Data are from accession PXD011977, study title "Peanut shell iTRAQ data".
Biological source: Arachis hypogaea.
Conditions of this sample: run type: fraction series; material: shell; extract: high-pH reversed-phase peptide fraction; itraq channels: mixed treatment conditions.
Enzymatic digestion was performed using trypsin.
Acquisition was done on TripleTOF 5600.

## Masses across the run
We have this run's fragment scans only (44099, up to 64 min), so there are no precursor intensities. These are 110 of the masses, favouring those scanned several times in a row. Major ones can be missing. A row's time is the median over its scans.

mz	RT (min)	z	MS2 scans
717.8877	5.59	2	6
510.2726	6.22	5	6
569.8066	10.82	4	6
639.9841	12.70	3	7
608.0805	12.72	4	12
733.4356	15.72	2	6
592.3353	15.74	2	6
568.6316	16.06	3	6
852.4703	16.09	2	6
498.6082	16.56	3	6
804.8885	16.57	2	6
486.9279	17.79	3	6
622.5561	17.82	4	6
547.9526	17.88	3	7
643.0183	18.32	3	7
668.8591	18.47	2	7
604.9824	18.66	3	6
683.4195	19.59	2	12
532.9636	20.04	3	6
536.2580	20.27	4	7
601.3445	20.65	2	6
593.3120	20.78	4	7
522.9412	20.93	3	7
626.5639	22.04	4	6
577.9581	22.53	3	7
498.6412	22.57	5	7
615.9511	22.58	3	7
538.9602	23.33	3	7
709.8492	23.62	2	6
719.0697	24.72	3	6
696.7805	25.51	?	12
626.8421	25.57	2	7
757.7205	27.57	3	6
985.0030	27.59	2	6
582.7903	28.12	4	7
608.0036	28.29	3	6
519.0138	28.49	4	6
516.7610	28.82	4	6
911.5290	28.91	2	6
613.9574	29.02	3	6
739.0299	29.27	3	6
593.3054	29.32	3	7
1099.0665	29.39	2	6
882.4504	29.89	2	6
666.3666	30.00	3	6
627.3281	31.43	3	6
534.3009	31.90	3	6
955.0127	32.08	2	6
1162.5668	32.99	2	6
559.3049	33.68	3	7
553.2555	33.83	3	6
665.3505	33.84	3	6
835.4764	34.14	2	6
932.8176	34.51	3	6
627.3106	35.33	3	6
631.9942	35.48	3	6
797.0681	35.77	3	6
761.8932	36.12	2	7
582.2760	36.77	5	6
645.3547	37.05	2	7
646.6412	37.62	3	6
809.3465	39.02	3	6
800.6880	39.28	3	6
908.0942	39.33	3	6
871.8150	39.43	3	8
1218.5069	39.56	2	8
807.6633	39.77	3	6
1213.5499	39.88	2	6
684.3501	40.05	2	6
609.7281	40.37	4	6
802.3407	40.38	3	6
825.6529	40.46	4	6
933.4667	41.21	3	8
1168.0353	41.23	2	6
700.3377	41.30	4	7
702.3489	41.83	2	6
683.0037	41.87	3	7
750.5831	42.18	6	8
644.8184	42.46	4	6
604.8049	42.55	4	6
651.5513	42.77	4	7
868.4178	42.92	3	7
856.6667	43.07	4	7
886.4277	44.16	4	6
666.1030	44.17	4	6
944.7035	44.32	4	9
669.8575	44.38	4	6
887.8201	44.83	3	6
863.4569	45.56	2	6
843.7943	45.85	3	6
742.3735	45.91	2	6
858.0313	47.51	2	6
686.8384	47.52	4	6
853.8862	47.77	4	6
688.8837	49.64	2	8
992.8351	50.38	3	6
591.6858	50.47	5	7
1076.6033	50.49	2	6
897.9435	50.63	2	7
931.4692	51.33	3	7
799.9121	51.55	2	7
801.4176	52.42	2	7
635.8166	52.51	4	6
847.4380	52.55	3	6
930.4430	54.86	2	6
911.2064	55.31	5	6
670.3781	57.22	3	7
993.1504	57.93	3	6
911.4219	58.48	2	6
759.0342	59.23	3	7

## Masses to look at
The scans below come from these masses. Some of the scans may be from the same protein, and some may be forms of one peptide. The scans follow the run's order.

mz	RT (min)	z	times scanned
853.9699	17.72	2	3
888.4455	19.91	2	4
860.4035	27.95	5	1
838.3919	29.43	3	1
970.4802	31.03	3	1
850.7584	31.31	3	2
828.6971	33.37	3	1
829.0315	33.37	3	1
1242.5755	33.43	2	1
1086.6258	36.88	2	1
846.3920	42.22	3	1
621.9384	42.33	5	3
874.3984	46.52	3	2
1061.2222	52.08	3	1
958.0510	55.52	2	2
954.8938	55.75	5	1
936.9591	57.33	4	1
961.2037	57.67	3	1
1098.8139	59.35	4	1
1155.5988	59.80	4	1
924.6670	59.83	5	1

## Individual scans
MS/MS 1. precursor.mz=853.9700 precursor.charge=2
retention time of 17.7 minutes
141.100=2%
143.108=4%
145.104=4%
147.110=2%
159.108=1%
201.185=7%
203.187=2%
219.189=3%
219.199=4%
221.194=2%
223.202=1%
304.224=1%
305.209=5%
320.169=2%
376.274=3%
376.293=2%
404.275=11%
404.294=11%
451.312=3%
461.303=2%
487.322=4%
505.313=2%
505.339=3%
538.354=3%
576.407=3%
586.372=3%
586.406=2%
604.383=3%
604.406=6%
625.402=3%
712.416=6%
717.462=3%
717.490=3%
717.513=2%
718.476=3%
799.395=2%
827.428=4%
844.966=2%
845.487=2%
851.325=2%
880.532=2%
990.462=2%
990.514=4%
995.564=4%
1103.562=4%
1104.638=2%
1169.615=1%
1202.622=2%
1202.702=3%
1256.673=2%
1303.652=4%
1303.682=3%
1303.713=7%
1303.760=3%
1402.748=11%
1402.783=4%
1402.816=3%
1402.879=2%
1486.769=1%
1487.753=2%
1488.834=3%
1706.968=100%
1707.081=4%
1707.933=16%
Explained peaks: 404.275 (b1), 1303.713 (y9), 604.406 (b3), 712.416 (y4), 995.564 (b6), 827.428 (y5), 990.514 (y6), 487.322 (b2-H2O), 505.339 (b2), 451.312 (y1), 538.354 (y2), 576.407 (a3), 717.490 (b4), 880.532 (b5), 376.293 (a1), 1256.673 (b9), 845.487 (p-NH3²⁺), 1169.615 (b8)
Possible identities:
  [+304.2054]-VTVIYDSSSK[+304.2054]: 0.99
From: Legume lectin domain-containing protein (Ahy_A09g041436, A0A445BCS4)

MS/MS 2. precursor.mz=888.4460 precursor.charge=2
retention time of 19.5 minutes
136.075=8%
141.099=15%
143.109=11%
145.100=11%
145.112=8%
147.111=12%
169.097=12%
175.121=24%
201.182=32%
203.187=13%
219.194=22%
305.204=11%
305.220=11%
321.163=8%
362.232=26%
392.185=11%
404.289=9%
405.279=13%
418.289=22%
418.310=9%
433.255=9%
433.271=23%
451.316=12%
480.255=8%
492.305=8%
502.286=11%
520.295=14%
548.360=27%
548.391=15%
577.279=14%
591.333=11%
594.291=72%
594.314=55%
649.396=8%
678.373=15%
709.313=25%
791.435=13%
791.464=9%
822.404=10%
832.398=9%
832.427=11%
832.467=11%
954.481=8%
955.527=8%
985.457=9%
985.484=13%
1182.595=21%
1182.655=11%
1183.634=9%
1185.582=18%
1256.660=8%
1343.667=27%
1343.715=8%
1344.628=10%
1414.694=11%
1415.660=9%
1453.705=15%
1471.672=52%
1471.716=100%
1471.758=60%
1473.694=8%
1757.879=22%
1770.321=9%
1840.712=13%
Explained peaks: 594.291 (y5), 1343.667 (y12), 362.232 (b1), 709.313 (y6), 175.121 (y1), 433.271 (b2), 1185.582 (y10), 678.373 (b5), 577.279 (y5-NH3), 520.295 (b3), 985.484 (y8), 405.279 (a2), 392.185 (y3-NH3), 502.286 (b3-H2O), 1414.694 (y13), 591.333 (b4), 822.404 (y7), 791.464 (b6), 136.075 (Y immonium), 492.305 (a3), 480.255 (y4)
Possible identities:
  [+304.2054]-GASASIYIDNAAYR: 0.95
From: Nucleoside phosphorylase domain-containing protein (Ahy_B10g104911, A0A444X720)

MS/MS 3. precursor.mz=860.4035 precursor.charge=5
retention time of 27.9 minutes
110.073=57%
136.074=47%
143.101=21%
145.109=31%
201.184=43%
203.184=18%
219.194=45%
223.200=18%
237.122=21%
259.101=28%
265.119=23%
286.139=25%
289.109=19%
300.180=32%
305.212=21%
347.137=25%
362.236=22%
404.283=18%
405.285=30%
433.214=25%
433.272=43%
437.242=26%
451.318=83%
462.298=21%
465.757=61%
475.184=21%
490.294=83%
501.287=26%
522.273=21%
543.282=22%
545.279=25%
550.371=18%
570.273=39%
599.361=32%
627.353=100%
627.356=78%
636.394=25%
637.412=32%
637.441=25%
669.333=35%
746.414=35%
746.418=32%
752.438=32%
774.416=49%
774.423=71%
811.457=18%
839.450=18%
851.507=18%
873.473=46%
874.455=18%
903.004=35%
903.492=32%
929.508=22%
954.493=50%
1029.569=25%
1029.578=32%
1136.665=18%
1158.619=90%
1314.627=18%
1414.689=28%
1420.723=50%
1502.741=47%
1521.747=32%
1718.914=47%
Explained peaks: 627.353 (b4), 1158.619 (b9), 490.294 (b3), 451.318 (y1), 774.423 (b5), 465.757 (b7²⁺), 110.073 (H immonium), 1420.723 (b11), 136.074 (Y immonium), 873.473 (b6), 433.272 (b2), 903.004 (y14²⁺), 746.414 (y11-H2O²⁺), 599.361 (a4), 637.412 (y3), 752.438 (y4), 1521.747 (b12), 1029.578 (b8), 437.242 (b6²⁺), 286.139 (internal GVE), 265.119 (internal TY), 362.236 (b1), 237.122 (internal TY-CO), 305.212 (whole tag), 462.298 (a3), 851.507 (y5), 1136.665 (y8)
Possible identities:
  [+304.2054]-GAGHFVGVEFDTYSNSEYNDPPTHHVGIDVN[+0.9840]SVK[+304.2054]: 0.98
From: Legume lectin domain-containing protein (Ahy_A09g041436, A0A445BCS4)

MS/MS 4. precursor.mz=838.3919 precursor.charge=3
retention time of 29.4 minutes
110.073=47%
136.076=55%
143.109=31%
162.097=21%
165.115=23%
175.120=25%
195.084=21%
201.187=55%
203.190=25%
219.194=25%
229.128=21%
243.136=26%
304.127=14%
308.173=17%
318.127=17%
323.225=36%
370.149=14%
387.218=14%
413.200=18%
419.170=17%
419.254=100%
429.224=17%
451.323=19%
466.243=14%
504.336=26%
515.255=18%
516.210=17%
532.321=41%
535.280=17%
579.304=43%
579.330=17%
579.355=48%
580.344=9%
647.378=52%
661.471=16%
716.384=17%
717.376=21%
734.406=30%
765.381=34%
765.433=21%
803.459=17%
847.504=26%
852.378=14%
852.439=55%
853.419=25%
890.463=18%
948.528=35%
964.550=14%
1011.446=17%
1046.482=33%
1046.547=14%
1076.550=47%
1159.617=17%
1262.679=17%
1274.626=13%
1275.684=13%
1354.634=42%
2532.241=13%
Explained peaks: 419.254 (b1), 136.076 (Y immonium), 647.378 (b3), 1076.550 (b7), 110.073 (H immonium), 1354.634 (b9), 765.381 (y7), 1046.482 (y10), 734.406 (b4), 504.336 (a2), 175.120 (y1), 229.128 (y2-NH3), 717.376 (b4-NH3), 579.330 (y5), 716.384 (b4-H2O), 308.173 (internal LGH), 1274.626 (y12)
Possible identities:
  [+304.2054]-NLDSLNDYDLGHSADYGLAR: 0.99
From: C3H1-type domain-containing protein (Ahy_A03g010318, A0A445DLT5)

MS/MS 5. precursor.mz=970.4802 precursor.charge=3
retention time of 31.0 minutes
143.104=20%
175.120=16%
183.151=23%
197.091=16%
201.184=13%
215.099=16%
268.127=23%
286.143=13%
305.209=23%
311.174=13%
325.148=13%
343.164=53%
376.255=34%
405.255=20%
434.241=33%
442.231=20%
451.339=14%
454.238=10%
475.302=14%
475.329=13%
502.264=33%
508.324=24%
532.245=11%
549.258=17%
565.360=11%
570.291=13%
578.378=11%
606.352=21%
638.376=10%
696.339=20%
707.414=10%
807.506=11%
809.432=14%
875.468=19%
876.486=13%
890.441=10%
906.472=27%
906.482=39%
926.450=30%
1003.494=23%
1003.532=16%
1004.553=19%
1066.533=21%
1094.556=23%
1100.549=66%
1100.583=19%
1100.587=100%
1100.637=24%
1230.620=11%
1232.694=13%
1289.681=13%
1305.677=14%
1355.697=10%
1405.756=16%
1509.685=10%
Explained peaks: 343.164 (b4), 434.241 (y4), 502.264 (y9²⁺), 906.472 (y8), 268.127 (b3-H2O), 1094.556 (b11), 405.255 (internal PPPL), 442.231 (b5), 696.339 (y6), 1100.583 (y10), 549.258 (y5), 175.120 (y1), 197.091 (b2-H2O), 215.099 (b2), 1003.532 (y9), 1405.756 (b14), 809.432 (y7), 286.143 (b3), 570.291 (b6), 325.148 (b4-H2O), 532.245 (y5-NH3)
Possible identities:
  [+42.0106]-ATAGVQEARPAPLTSTSEPPPLFDGTTR: 0.99
From: glutathione transferase (Ahy_A02g008021, A0A445EDT6)

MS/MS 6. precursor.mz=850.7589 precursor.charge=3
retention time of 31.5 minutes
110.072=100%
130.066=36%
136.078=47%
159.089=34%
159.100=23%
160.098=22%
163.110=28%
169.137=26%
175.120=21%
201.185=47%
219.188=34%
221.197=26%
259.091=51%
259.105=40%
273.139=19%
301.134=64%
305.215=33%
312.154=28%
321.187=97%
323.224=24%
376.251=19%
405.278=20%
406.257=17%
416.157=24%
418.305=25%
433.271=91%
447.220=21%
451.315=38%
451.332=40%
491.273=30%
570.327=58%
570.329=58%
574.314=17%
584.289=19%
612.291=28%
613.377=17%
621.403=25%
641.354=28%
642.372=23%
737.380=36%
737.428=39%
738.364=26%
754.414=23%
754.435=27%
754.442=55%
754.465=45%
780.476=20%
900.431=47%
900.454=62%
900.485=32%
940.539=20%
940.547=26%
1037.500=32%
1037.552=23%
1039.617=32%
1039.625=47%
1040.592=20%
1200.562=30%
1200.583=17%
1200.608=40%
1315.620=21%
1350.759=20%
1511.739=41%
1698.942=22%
Explained peaks: 110.072 (H immonium), 321.187 (b3²⁺), 433.271 (b1), 900.454 (y7), 570.329 (b2), 754.442 (b4), 136.078 (Y immonium), 1511.739 (y12), 737.428 (b4-NH3), 737.380 (y6), 159.089 (W immonium), 305.215 (whole tag), 1037.500 (y8), 1039.617 (b6), 312.154 (internal PVD), 416.157 (internal DYH), 1315.620 (y10), 175.120 (y1), 1350.759 (b9), 405.278 (a1), 940.539 (b5), 613.377 (a3), 1200.583 (y9)
Possible identities:
  [+304.2054]-QHALWVPVDYHYYQIASR: 0.99
From: Nucleoside phosphorylase domain-containing protein (Ahy_B10g104911, A0A444X720)

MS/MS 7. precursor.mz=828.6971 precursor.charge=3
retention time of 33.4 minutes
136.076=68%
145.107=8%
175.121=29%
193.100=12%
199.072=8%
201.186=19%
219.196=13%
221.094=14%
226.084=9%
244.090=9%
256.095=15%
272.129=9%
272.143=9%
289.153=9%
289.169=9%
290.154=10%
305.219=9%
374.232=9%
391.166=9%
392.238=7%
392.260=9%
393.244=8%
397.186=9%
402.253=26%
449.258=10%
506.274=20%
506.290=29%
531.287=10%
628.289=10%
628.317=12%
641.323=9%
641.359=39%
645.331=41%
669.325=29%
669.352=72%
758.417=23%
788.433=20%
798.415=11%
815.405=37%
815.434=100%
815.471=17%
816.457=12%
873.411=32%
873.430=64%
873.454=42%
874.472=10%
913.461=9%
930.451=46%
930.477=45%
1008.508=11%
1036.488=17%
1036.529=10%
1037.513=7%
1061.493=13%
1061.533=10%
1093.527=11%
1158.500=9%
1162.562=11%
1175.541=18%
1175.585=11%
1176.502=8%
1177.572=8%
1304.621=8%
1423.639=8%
Explained peaks: 815.434 (y7), 669.352 (b4), 136.076 (Y immonium), 873.430 (b6), 930.451 (y8), 645.331 (y5), 641.359 (a4), 175.121 (y1), 506.290 (b3), 402.253 (y3), 758.417 (y6), 1175.541 (y10), 1036.488 (b7), 1061.493 (y9), 628.317 (y5-NH3), 1093.527 (b8), 1008.508 (a7), 1162.562 (b9-H2O), 798.415 (b5-H2O), 531.287 (y4), 449.258 (b2), 1158.500 (y10-NH3), 244.090 (internal EN), 1423.639 (b11), 392.238 (b1)
Possible identities:
  [+304.2054]-SGGYFGYGSENMDGLNELNR: 0.99
From: YTH domain-containing protein (Ahy_A03g011861, A0A445DS24)

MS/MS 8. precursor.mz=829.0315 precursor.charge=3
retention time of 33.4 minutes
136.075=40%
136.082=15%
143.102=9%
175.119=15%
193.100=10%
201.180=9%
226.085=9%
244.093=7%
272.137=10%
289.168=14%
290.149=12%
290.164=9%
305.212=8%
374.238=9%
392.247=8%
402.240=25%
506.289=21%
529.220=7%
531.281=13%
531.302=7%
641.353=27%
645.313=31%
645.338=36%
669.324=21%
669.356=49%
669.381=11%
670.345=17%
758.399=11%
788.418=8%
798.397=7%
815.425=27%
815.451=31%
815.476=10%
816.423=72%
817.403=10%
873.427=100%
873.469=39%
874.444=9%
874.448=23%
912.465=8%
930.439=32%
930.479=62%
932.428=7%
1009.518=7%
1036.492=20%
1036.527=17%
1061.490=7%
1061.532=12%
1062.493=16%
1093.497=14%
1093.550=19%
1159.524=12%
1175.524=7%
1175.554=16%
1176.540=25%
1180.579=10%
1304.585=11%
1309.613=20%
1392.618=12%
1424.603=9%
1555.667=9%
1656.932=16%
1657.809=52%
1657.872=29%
Explained peaks: 873.427 (b6), 816.423 (b5), 930.479 (y8), 669.356 (b4), 136.075 (Y immonium), 645.338 (y5), 641.353 (a4), 815.425 (y7), 402.240 (y3), 506.289 (b3), 1309.613 (b10), 1036.492 (b7), 1062.493 (y9+i), 1175.554 (y10), 175.119 (y1), 531.281 (y4), 1304.585 (y11), 272.137 (y2-NH3), 1180.579 (b9), 226.085 (internal EN-H2O), 912.465 (y8-H2O), 392.247 (b1), 305.212 (whole tag), 244.093 (internal EN), 1061.490 (y9), 798.397 (b5-H2O)
Possible identities:
  [+304.2054]-SGGYFGYGSENMDGLNELNR isolated at M+1: 0.75
  [+304.2054]-SGGYFGYGSEN[+0.9840]MDGLNELNR: 0.10
Either deamidation, or the instrument picked a heavier isotope.
From: YTH domain-containing protein (Ahy_A03g011861, A0A445DS24)

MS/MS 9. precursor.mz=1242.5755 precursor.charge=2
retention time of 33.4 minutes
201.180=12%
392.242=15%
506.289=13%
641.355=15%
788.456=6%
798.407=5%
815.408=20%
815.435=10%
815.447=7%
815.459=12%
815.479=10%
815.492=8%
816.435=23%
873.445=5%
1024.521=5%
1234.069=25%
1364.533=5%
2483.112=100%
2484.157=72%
The same neutral mass as scan 7, in a different charge state and at about the same time. Shared peaks include scan 7's b1, b3, b6 and y7.
Explained peaks: 2484.157 (p), 1234.069 (p-NH3²⁺), 816.435 (b5), 392.242 (b1), 506.289 (b3), 815.435 (y7), 798.407 (b5-H2O), 873.445 (b6)
Possible identities:
  [+304.2054]-SGGYFGYGSENMDGLNELNR: 0.90
From: YTH domain-containing protein (Ahy_A03g011861, A0A445DS24)

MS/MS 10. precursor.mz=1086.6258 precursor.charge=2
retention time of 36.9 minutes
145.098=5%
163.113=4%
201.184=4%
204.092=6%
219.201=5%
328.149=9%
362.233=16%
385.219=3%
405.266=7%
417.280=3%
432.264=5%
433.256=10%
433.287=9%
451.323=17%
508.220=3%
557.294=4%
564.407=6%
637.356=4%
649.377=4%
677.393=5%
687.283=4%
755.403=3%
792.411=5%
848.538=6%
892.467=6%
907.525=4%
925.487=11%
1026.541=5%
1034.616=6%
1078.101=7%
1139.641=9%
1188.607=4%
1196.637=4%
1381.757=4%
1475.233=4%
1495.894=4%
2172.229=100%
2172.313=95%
Explained peaks: 451.323 (y1), 362.233 (b1), 1139.641 (b8), 1078.101 (p-NH3²⁺), 848.538 (y5), 564.407 (y2), 677.393 (b4), 1026.541 (b7), 1495.894 (y11), 1381.757 (b11)
Possible identities:
  [+304.2054]-GAPFTFTLGQGQVIK[+304.2054]: 0.99
From: peptidylprolyl isomerase (Ahy_A09g045817, A0A445BN90)

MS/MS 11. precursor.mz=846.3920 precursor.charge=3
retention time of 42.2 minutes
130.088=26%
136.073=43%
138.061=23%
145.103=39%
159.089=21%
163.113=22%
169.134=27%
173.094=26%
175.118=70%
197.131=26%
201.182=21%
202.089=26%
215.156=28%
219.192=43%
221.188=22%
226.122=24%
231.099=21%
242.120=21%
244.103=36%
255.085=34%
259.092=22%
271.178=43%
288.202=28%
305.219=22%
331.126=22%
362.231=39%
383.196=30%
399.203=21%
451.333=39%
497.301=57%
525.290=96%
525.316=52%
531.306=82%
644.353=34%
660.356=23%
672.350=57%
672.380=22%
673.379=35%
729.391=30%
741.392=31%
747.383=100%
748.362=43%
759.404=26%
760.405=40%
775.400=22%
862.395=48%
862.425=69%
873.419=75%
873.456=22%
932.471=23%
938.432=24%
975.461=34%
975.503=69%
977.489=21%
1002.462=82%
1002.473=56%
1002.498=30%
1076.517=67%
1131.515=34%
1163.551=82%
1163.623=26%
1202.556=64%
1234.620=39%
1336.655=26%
Explained peaks: 747.383 (y6), 525.290 (b2), 531.306 (y4), 1163.551 (y10), 175.118 (y1), 975.503 (y8), 1076.517 (y9), 1202.556 (b8), 497.301 (a2), 672.350 (b3), 1002.473 (b6), 862.395 (y7), 136.073 (Y immonium), 271.178 (y2-NH3), 362.231 (b1), 1234.620 (y11), 1131.515 (b7), 741.392 (b4-H2O), 288.202 (y2), 759.404 (b4), 660.356 (y5), 259.092 (internal EE), 873.456 (b5), 159.089 (W immonium)
Possible identities:
  [+304.2054]-GYFSNEEATASTLDSEGWLR: 0.99
From: 4-coumarate--CoA ligase-like (Ahy_A02g010053, A0A445EJ09)

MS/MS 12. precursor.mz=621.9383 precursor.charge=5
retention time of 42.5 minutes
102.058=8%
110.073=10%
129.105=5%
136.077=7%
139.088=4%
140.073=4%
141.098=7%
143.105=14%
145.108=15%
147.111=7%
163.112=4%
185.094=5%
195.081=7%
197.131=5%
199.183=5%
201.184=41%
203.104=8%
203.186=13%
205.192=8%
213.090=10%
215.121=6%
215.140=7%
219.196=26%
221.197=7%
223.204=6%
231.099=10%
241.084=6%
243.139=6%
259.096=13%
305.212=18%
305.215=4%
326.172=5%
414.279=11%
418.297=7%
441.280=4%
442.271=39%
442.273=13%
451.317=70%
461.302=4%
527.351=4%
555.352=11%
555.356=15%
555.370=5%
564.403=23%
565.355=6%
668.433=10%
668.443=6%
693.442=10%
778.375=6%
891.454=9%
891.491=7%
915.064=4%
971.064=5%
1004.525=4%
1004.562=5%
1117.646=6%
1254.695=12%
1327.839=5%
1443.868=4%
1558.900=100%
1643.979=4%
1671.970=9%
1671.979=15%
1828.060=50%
Explained peaks: no ion series assigned
Possible identities: no reliable match

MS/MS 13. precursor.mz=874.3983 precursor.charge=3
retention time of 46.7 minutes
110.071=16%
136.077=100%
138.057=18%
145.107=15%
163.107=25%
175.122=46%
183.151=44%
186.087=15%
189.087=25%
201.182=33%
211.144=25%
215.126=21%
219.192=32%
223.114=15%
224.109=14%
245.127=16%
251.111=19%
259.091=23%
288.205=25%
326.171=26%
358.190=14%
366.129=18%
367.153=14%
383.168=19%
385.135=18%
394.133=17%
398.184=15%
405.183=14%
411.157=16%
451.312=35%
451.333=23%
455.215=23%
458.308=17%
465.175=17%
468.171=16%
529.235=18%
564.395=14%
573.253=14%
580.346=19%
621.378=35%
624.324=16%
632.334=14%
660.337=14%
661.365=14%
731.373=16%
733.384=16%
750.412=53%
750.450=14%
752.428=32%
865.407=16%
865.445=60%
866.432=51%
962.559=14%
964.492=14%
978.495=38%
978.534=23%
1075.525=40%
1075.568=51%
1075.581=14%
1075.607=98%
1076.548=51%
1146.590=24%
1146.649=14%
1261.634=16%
Explained peaks: 136.077 (Y immonium), 865.445 (y7), 750.412 (y6), 175.122 (y1), 621.378 (y5), 326.171 (internal PID), 189.087 (b2), 288.205 (y2), 455.215 (internal PIDE), 978.534 (y8), 366.129 (internal SYD), 529.235 (b6-H2O), 458.308 (y4), 1261.634 (y11), 731.373 (b8), 733.384 (y6-NH3), 1075.581 (y9), 660.337 (b7)
Possible identities:
  TSGGPFIATSYDYDAPIDEYGIIR: 0.99
From: Beta-galactosidase (Ahy_A08g039298, A0A445BVV8)

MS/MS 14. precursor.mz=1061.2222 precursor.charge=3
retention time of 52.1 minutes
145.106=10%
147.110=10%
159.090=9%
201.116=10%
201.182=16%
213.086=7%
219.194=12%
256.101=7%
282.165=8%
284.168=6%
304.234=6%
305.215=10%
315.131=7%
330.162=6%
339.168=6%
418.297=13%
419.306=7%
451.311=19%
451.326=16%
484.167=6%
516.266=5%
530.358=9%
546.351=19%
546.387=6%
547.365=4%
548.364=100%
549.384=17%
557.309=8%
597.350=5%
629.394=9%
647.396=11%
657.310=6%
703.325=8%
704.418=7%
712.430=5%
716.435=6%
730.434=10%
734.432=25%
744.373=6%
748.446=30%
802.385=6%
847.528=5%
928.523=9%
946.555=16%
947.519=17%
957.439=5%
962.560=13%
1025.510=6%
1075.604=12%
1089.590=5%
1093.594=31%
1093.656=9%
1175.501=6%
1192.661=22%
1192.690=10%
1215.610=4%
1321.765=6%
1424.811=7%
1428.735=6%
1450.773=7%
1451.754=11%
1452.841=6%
Explained peaks: 548.364 (y2), 1093.594 (b7), 748.446 (b4), 734.432 (y3), 451.311 (y1), 546.351 (b2), 946.555 (b6), 418.297 (b1), 962.560 (y5), 1075.604 (b7-H2O), 647.396 (b3), 730.434 (b4-H2O), 1192.690 (b8), 928.523 (b6-H2O), 629.394 (b3-H2O), 159.090 (W immonium), 530.358 (y2-H2O), 703.325 (internal PTFVEE), 1450.773 (b10), 716.435 (y3-H2O), 744.373 (y10-NH3²⁺), 847.528 (y4)
Possible identities:
  [+304.2054]-LQTTPTFVEEVQENEAVDLWPK[+304.2054]: 0.99
From: serine O-acetyltransferase (Ahy_B07g088804, A0A444YFK6)

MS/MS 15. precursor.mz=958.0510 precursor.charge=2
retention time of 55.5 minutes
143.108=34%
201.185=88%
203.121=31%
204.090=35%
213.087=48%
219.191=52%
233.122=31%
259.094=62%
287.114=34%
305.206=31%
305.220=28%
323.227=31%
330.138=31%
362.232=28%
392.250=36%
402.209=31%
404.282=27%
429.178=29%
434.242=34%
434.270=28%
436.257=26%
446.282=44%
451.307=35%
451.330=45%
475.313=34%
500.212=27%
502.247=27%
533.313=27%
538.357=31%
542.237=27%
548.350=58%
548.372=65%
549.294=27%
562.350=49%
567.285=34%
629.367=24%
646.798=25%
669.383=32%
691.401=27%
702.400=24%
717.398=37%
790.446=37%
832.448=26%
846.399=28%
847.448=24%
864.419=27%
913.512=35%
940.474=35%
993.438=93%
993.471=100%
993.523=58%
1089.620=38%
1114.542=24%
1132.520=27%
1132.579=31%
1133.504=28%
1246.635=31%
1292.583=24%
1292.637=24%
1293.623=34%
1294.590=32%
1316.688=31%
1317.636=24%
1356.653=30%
Explained peaks: 562.350 (b3), 790.446 (b5), 913.512 (y10), 475.313 (b2), 362.232 (b1), 691.401 (b4)
Possible identities:
  [+304.2054]-GLSEVIVGVLGGGQLGR: 0.90
From: phosphoribosylaminoimidazole carboxylase (Ahy_B09g097121, A0A444XNG7)

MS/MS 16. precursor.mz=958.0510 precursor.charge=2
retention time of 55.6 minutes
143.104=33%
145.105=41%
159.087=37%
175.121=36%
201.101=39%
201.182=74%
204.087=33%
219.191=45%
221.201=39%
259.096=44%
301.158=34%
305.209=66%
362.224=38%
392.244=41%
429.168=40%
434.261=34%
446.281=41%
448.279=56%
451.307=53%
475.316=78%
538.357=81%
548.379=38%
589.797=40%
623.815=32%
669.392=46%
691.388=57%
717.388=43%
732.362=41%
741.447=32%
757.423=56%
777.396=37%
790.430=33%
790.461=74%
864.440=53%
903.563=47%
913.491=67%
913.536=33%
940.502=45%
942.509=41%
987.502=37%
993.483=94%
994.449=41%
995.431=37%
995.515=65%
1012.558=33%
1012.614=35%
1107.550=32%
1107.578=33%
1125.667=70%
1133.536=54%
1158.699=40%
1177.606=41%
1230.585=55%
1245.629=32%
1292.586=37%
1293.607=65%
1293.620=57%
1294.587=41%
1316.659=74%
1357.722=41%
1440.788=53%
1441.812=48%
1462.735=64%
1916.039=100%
Same precursor as scan 15 and at about the same time. The peaks in common include that scan's b2, b4 and b5.
Explained peaks: 475.316 (b2), 790.461 (b5), 1125.667 (y12), 305.209 (whole tag), 691.388 (b4), 757.423 (y8), 1158.699 (b9), 175.121 (y1)
Possible identities:
  [+304.2054]-GLSEVIVGVLGGGQLGR: 0.90
From: phosphoribosylaminoimidazole carboxylase (Ahy_B09g097121, A0A444XNG7)

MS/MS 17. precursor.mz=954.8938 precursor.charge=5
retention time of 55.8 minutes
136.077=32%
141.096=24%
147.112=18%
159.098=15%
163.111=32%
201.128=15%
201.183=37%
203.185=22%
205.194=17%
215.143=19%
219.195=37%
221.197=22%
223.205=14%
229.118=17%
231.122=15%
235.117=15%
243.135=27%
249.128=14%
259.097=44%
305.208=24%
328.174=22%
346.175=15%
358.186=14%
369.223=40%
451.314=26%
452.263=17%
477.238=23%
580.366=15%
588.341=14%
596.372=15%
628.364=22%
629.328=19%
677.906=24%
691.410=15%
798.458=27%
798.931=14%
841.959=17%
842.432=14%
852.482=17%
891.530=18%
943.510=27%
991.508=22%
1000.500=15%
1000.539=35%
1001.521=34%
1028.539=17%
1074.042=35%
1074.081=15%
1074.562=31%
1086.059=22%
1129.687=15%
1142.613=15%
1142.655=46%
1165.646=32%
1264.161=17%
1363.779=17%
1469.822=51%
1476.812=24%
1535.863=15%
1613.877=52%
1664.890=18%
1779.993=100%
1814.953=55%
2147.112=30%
Explained peaks: 1814.953 (b11), 1613.877 (b9), 1469.822 (b7), 1142.655 (b4), 451.314 (y1), 305.208 (whole tag), 677.906 (b6²⁺), 628.364 (b5²⁺), 1363.779 (y9), 841.959 (b10-H2O²⁺), 1129.687 (y7), 798.931 (b9-NH3²⁺)
Possible identities:
  [+304.2054]-FK[+304.2054]EELVDGSSNGNFVLELDFEPFNASFPRPTLNK[+304.2054]: 0.60
From: Sucrose synthase (Ahy_B03g065216, A0A445A116), if the peptide is right

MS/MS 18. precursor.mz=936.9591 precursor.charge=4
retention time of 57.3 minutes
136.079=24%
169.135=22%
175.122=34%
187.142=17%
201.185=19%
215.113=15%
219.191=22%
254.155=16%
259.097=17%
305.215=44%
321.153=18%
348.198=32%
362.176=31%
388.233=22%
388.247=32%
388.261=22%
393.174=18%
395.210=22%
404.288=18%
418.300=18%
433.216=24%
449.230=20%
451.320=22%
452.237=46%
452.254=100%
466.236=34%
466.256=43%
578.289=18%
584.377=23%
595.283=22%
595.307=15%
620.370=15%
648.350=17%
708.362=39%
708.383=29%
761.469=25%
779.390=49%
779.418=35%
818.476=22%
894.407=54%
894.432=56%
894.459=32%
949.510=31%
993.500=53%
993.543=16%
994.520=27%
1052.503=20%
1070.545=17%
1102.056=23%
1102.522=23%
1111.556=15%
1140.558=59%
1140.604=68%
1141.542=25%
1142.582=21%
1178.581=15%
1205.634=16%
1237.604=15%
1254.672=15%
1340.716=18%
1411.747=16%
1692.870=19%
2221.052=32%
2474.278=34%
Explained peaks: 452.254 (b1), 1140.558 (y10), 894.432 (y8), 993.500 (y9), 305.215 (whole tag), 708.362 (y6), 779.418 (y7), 2474.278 (b21-H2O), 175.122 (y1), 466.236 (y4), 2221.052 (b18), 949.510 (b6), 1102.522 (b18-NH3²⁺), 1102.056 (b18-H2O²⁺), 595.283 (y5), 395.210 (y3), 818.476 (b5), 1692.870 (b13), 321.153 (y2-NH3), 1411.747 (y13), 620.370 (a3), 1237.604 (b21-H2O²⁺)
Possible identities:
  [+304.2054]-M[+15.9949]PVLGMGTSVENRPSNETLASIFVDAIEAGYR: 0.90
From: NADP-dependent oxidoreductase domain-containing protein (Ahy_A05g022678, A0A445D194)

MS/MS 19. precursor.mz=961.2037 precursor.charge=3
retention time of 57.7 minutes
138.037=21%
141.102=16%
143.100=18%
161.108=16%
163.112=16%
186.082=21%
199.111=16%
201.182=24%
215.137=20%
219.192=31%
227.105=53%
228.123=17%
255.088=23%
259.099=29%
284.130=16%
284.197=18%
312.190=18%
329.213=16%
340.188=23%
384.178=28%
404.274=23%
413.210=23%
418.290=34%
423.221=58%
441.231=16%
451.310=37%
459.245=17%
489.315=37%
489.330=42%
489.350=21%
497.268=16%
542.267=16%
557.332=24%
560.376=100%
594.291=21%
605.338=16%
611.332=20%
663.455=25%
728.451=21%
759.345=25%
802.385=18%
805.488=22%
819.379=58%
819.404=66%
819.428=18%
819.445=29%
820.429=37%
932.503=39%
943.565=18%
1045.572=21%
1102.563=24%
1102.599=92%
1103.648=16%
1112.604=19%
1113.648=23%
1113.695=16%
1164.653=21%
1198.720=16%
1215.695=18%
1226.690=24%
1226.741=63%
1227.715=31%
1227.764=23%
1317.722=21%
Explained peaks: 560.376 (b3), 1102.599 (y11), 819.404 (y8), 1226.741 (b10), 489.330 (b2), 932.503 (y9), 418.290 (b1), 819.445 (y16-H2O²⁺), 1113.648 (b9), 340.188 (internal LPE), 1045.572 (y10), 728.451 (b5), 284.197 (internal LGL), 802.385 (y8-NH3), 943.565 (b7), 1215.695 (y12), 497.268 (internal PASQL), 441.231 (internal PELT)
Possible identities:
  [+304.2054]-IAAPASQLGLPELTLGIIPGFGGTQR: 0.90
From: Uncharacterized protein (Ahy_B05g074819, A0A444YZV2)

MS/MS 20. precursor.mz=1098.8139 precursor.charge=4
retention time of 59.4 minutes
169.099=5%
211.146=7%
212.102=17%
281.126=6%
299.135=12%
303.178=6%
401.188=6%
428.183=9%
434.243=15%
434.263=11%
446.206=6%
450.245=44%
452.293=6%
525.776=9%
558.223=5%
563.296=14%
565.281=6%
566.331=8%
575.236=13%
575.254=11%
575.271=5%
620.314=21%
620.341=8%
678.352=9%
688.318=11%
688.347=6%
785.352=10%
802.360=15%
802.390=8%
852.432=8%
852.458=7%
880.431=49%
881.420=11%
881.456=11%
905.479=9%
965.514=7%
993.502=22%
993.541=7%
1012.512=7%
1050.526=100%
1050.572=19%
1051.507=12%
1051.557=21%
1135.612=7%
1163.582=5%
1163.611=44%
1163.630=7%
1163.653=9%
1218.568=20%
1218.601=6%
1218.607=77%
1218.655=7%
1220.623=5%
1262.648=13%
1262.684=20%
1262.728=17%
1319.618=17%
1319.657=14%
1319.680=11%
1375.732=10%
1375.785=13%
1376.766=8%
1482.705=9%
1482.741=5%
Explained peaks: 1050.526 (b7), 1218.607 (y11), 880.431 (b5), 450.245 (y4), 993.502 (b6), 620.314 (b3), 1262.684 (b9), 212.102 (internal PN), 1319.657 (y12), 563.296 (b2), 1375.785 (b10), 299.135 (internal PNS), 434.263 (b1), 678.352 (y6), 1482.705 (y13), 905.479 (y8), 566.331 (internal PLLQN), 852.432 (a5), 211.146 (internal IP), 1163.630 (b8), 565.281 (y5), 303.178 (y3)
Possible identities:
  [+304.2054]-EEGPYIGLVIPNSFELNPLLQNPAYTPSENIIDFAGR: 0.90
From: Nucleoside phosphorylase domain-containing protein (Ahy_B10g104911, A0A444X720)

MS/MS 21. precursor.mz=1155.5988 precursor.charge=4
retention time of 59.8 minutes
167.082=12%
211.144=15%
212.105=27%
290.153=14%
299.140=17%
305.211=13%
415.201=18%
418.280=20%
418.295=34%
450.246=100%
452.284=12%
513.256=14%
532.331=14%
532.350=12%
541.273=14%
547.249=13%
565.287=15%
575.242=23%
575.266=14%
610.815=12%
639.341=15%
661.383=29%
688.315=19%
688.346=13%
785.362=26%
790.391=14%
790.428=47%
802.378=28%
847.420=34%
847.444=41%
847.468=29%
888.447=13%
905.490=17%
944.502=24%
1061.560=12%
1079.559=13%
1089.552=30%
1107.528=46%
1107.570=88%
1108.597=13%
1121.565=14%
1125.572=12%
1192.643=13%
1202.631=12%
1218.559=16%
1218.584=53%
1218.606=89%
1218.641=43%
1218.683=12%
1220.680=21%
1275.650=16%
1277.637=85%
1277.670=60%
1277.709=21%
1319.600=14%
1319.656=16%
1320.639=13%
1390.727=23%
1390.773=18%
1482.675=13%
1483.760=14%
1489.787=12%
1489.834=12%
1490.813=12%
Against scan 20, the neutral mass is about 227.14 Da heavier. Shared peaks include scan 20's y4, y8, y11 and y12. Moved by the same mass: that scan's b2 to 790.428 (b4 here), b3 to 847.444 (b5 here), b5 to 1107.570 (b7 here), b7 to 1277.670 (b9 here), b8 to 1390.773 (b10 here).
Explained peaks: 450.246 (y4), 1218.606 (y11), 1107.570 (b7), 1277.637 (y23-H2O²⁺), 1277.670 (b9), 790.428 (b4), 847.444 (b5), 418.295 (b1), 1089.552 (b7-H2O), 661.383 (b3), 212.105 (internal PN), 944.502 (b6), 1390.773 (b10), 905.490 (y8), 1319.656 (y12), 211.144 (internal IP), 532.331 (b2), 1121.565 (y10), 888.447 (y8-NH3), 305.211 (whole tag), 452.284 (internal PLLQ), 1489.834 (b11), 1202.631 (b8-H2O)
Possible identities:
  [+304.2054]-INEEGPYIGLVIPNSFELNPLLQNPAYTPSENIIDFAGR: 0.90
From: Nucleoside phosphorylase domain-containing protein (Ahy_B10g104911, A0A444X720)

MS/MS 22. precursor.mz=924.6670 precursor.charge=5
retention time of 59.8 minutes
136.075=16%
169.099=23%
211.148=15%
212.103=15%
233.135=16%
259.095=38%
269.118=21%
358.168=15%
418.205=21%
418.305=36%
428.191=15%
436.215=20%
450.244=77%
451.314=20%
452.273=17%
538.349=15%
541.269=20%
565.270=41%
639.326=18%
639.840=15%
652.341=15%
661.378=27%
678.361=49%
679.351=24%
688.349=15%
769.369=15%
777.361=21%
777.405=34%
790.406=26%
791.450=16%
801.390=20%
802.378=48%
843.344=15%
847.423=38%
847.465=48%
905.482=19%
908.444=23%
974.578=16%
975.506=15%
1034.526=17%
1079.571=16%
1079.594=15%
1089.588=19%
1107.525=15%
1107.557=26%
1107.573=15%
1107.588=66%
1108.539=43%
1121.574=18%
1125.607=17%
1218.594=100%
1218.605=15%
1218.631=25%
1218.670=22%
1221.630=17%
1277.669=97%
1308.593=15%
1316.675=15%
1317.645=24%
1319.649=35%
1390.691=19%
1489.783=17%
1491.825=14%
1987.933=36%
The same neutral mass as scan 21, in a different charge state and at about the same time. The peaks in common include that scan's b3, b7, b9, y4, y8, y10, y11 and y12.
Explained peaks: 1277.669 (b9), 450.244 (y4), 678.361 (y6), 565.270 (y5), 418.305 (b1), 1319.649 (y12), 661.378 (b3), 1107.557 (b7), 905.482 (y8), 1121.574 (y10), 1034.526 (y9), 791.450 (y7), 136.075 (Y immonium), 1079.571 (a7), 1218.605 (y11)
Possible identities:
  [+304.2054]-INEEGPYIGLVIPNSFELNPLLQNPAYTPSENIIDFAGR: 0.90
From: Nucleoside phosphorylase domain-containing protein (Ahy_B10g104911, A0A444X720)

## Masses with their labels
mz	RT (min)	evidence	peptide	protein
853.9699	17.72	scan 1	[+304.2054]-VTVIYDSSSK[+304.2054]	Legume lectin domain-containing protein (A0A445BCS4)
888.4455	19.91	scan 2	[+304.2054]-GASASIYIDNAAYR	Nucleoside phosphorylase domain-containing protein (A0A444X720)
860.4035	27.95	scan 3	[+304.2054]-GAGHFVGVEFDTYSNSEYNDPPTHHVGIDVN[+0.9840]SVK[+304.2054]	Legume lectin domain-containing protein (A0A445BCS4)
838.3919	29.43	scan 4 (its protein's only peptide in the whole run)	[+304.2054]-NLDSLNDYDLGHSADYGLAR	C3H1-type domain-containing protein (A0A445DLT5) (rests on one peptide)
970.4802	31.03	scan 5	[+42.0106]-ATAGVQEARPAPLTSTSEPPPLFDGTTR	glutathione transferase (A0A445EDT6)
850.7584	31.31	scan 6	[+304.2054]-QHALWVPVDYHYYQIASR	Nucleoside phosphorylase domain-containing protein (A0A444X720)
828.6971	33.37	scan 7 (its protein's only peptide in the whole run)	[+304.2054]-SGGYFGYGSENMDGLNELNR	YTH domain-containing protein (A0A445DS24) (rests on one peptide)
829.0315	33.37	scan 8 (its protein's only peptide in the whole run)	[+304.2054]-SGGYFGYGSENMDGLNELNR isolated at M+1 (uncertain)	YTH domain-containing protein (A0A445DS24) (rests on one peptide)
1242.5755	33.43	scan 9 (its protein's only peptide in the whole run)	[+304.2054]-SGGYFGYGSENMDGLNELNR	YTH domain-containing protein (A0A445DS24) (rests on one peptide)
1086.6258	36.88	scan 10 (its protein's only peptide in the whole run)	[+304.2054]-GAPFTFTLGQGQVIK[+304.2054]	peptidylprolyl isomerase (A0A445BN90) (rests on one peptide)
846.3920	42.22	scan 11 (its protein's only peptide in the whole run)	[+304.2054]-GYFSNEEATASTLDSEGWLR	4-coumarate--CoA ligase-like (A0A445EJ09) (rests on one peptide)
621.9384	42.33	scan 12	unlabelled	-
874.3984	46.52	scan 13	TSGGPFIATSYDYDAPIDEYGIIR	Beta-galactosidase (A0A445BVV8)
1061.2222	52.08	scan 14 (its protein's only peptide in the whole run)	[+304.2054]-LQTTPTFVEEVQENEAVDLWPK[+304.2054]	serine O-acetyltransferase (A0A444YFK6) (rests on one peptide)
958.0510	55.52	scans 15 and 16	[+304.2054]-GLSEVIVGVLGGGQLGR	phosphoribosylaminoimidazole carboxylase (A0A444XNG7)
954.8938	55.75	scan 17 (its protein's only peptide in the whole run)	[+304.2054]-FK[+304.2054]EELVDGSSNGNFVLELDFEPFNASFPRPTLNK[+304.2054] (uncertain)	Sucrose synthase (A0A445A116), if the peptide is right (rests on one peptide)
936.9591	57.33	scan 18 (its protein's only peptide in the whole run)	[+304.2054]-M[+15.9949]PVLGMGTSVENRPSNETLASIFVDAIEAGYR	NADP-dependent oxidoreductase domain-containing protein (A0A445D194) (rests on one peptide)
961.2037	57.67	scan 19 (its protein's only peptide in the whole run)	[+304.2054]-IAAPASQLGLPELTLGIIPGFGGTQR	Uncharacterized protein (A0A444YZV2) (rests on one peptide)
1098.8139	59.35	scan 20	[+304.2054]-EEGPYIGLVIPNSFELNPLLQNPAYTPSENIIDFAGR	Nucleoside phosphorylase domain-containing protein (A0A444X720)
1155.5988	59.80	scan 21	[+304.2054]-INEEGPYIGLVIPNSFELNPLLQNPAYTPSENIIDFAGR	Nucleoside phosphorylase domain-containing protein (A0A444X720)
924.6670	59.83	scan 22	[+304.2054]-INEEGPYIGLVIPNSFELNPLLQNPAYTPSENIIDFAGR	Nucleoside phosphorylase domain-containing protein (A0A444X720)

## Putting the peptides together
- Scans 1 and 3: 2 peptides of Legume lectin domain-containing protein (Ahy_A09g041436, A0A445BCS4). These scans cover residues 138-171 and 188-197 of its 276 residues.
- Scans 2, 6, 20, 21 and 22: 4 peptides of Nucleoside phosphorylase domain-containing protein (Ahy_B10g104911, A0A444X720). These scans cover residues 41-79, 217-234 and 262-275 of its 357 residues.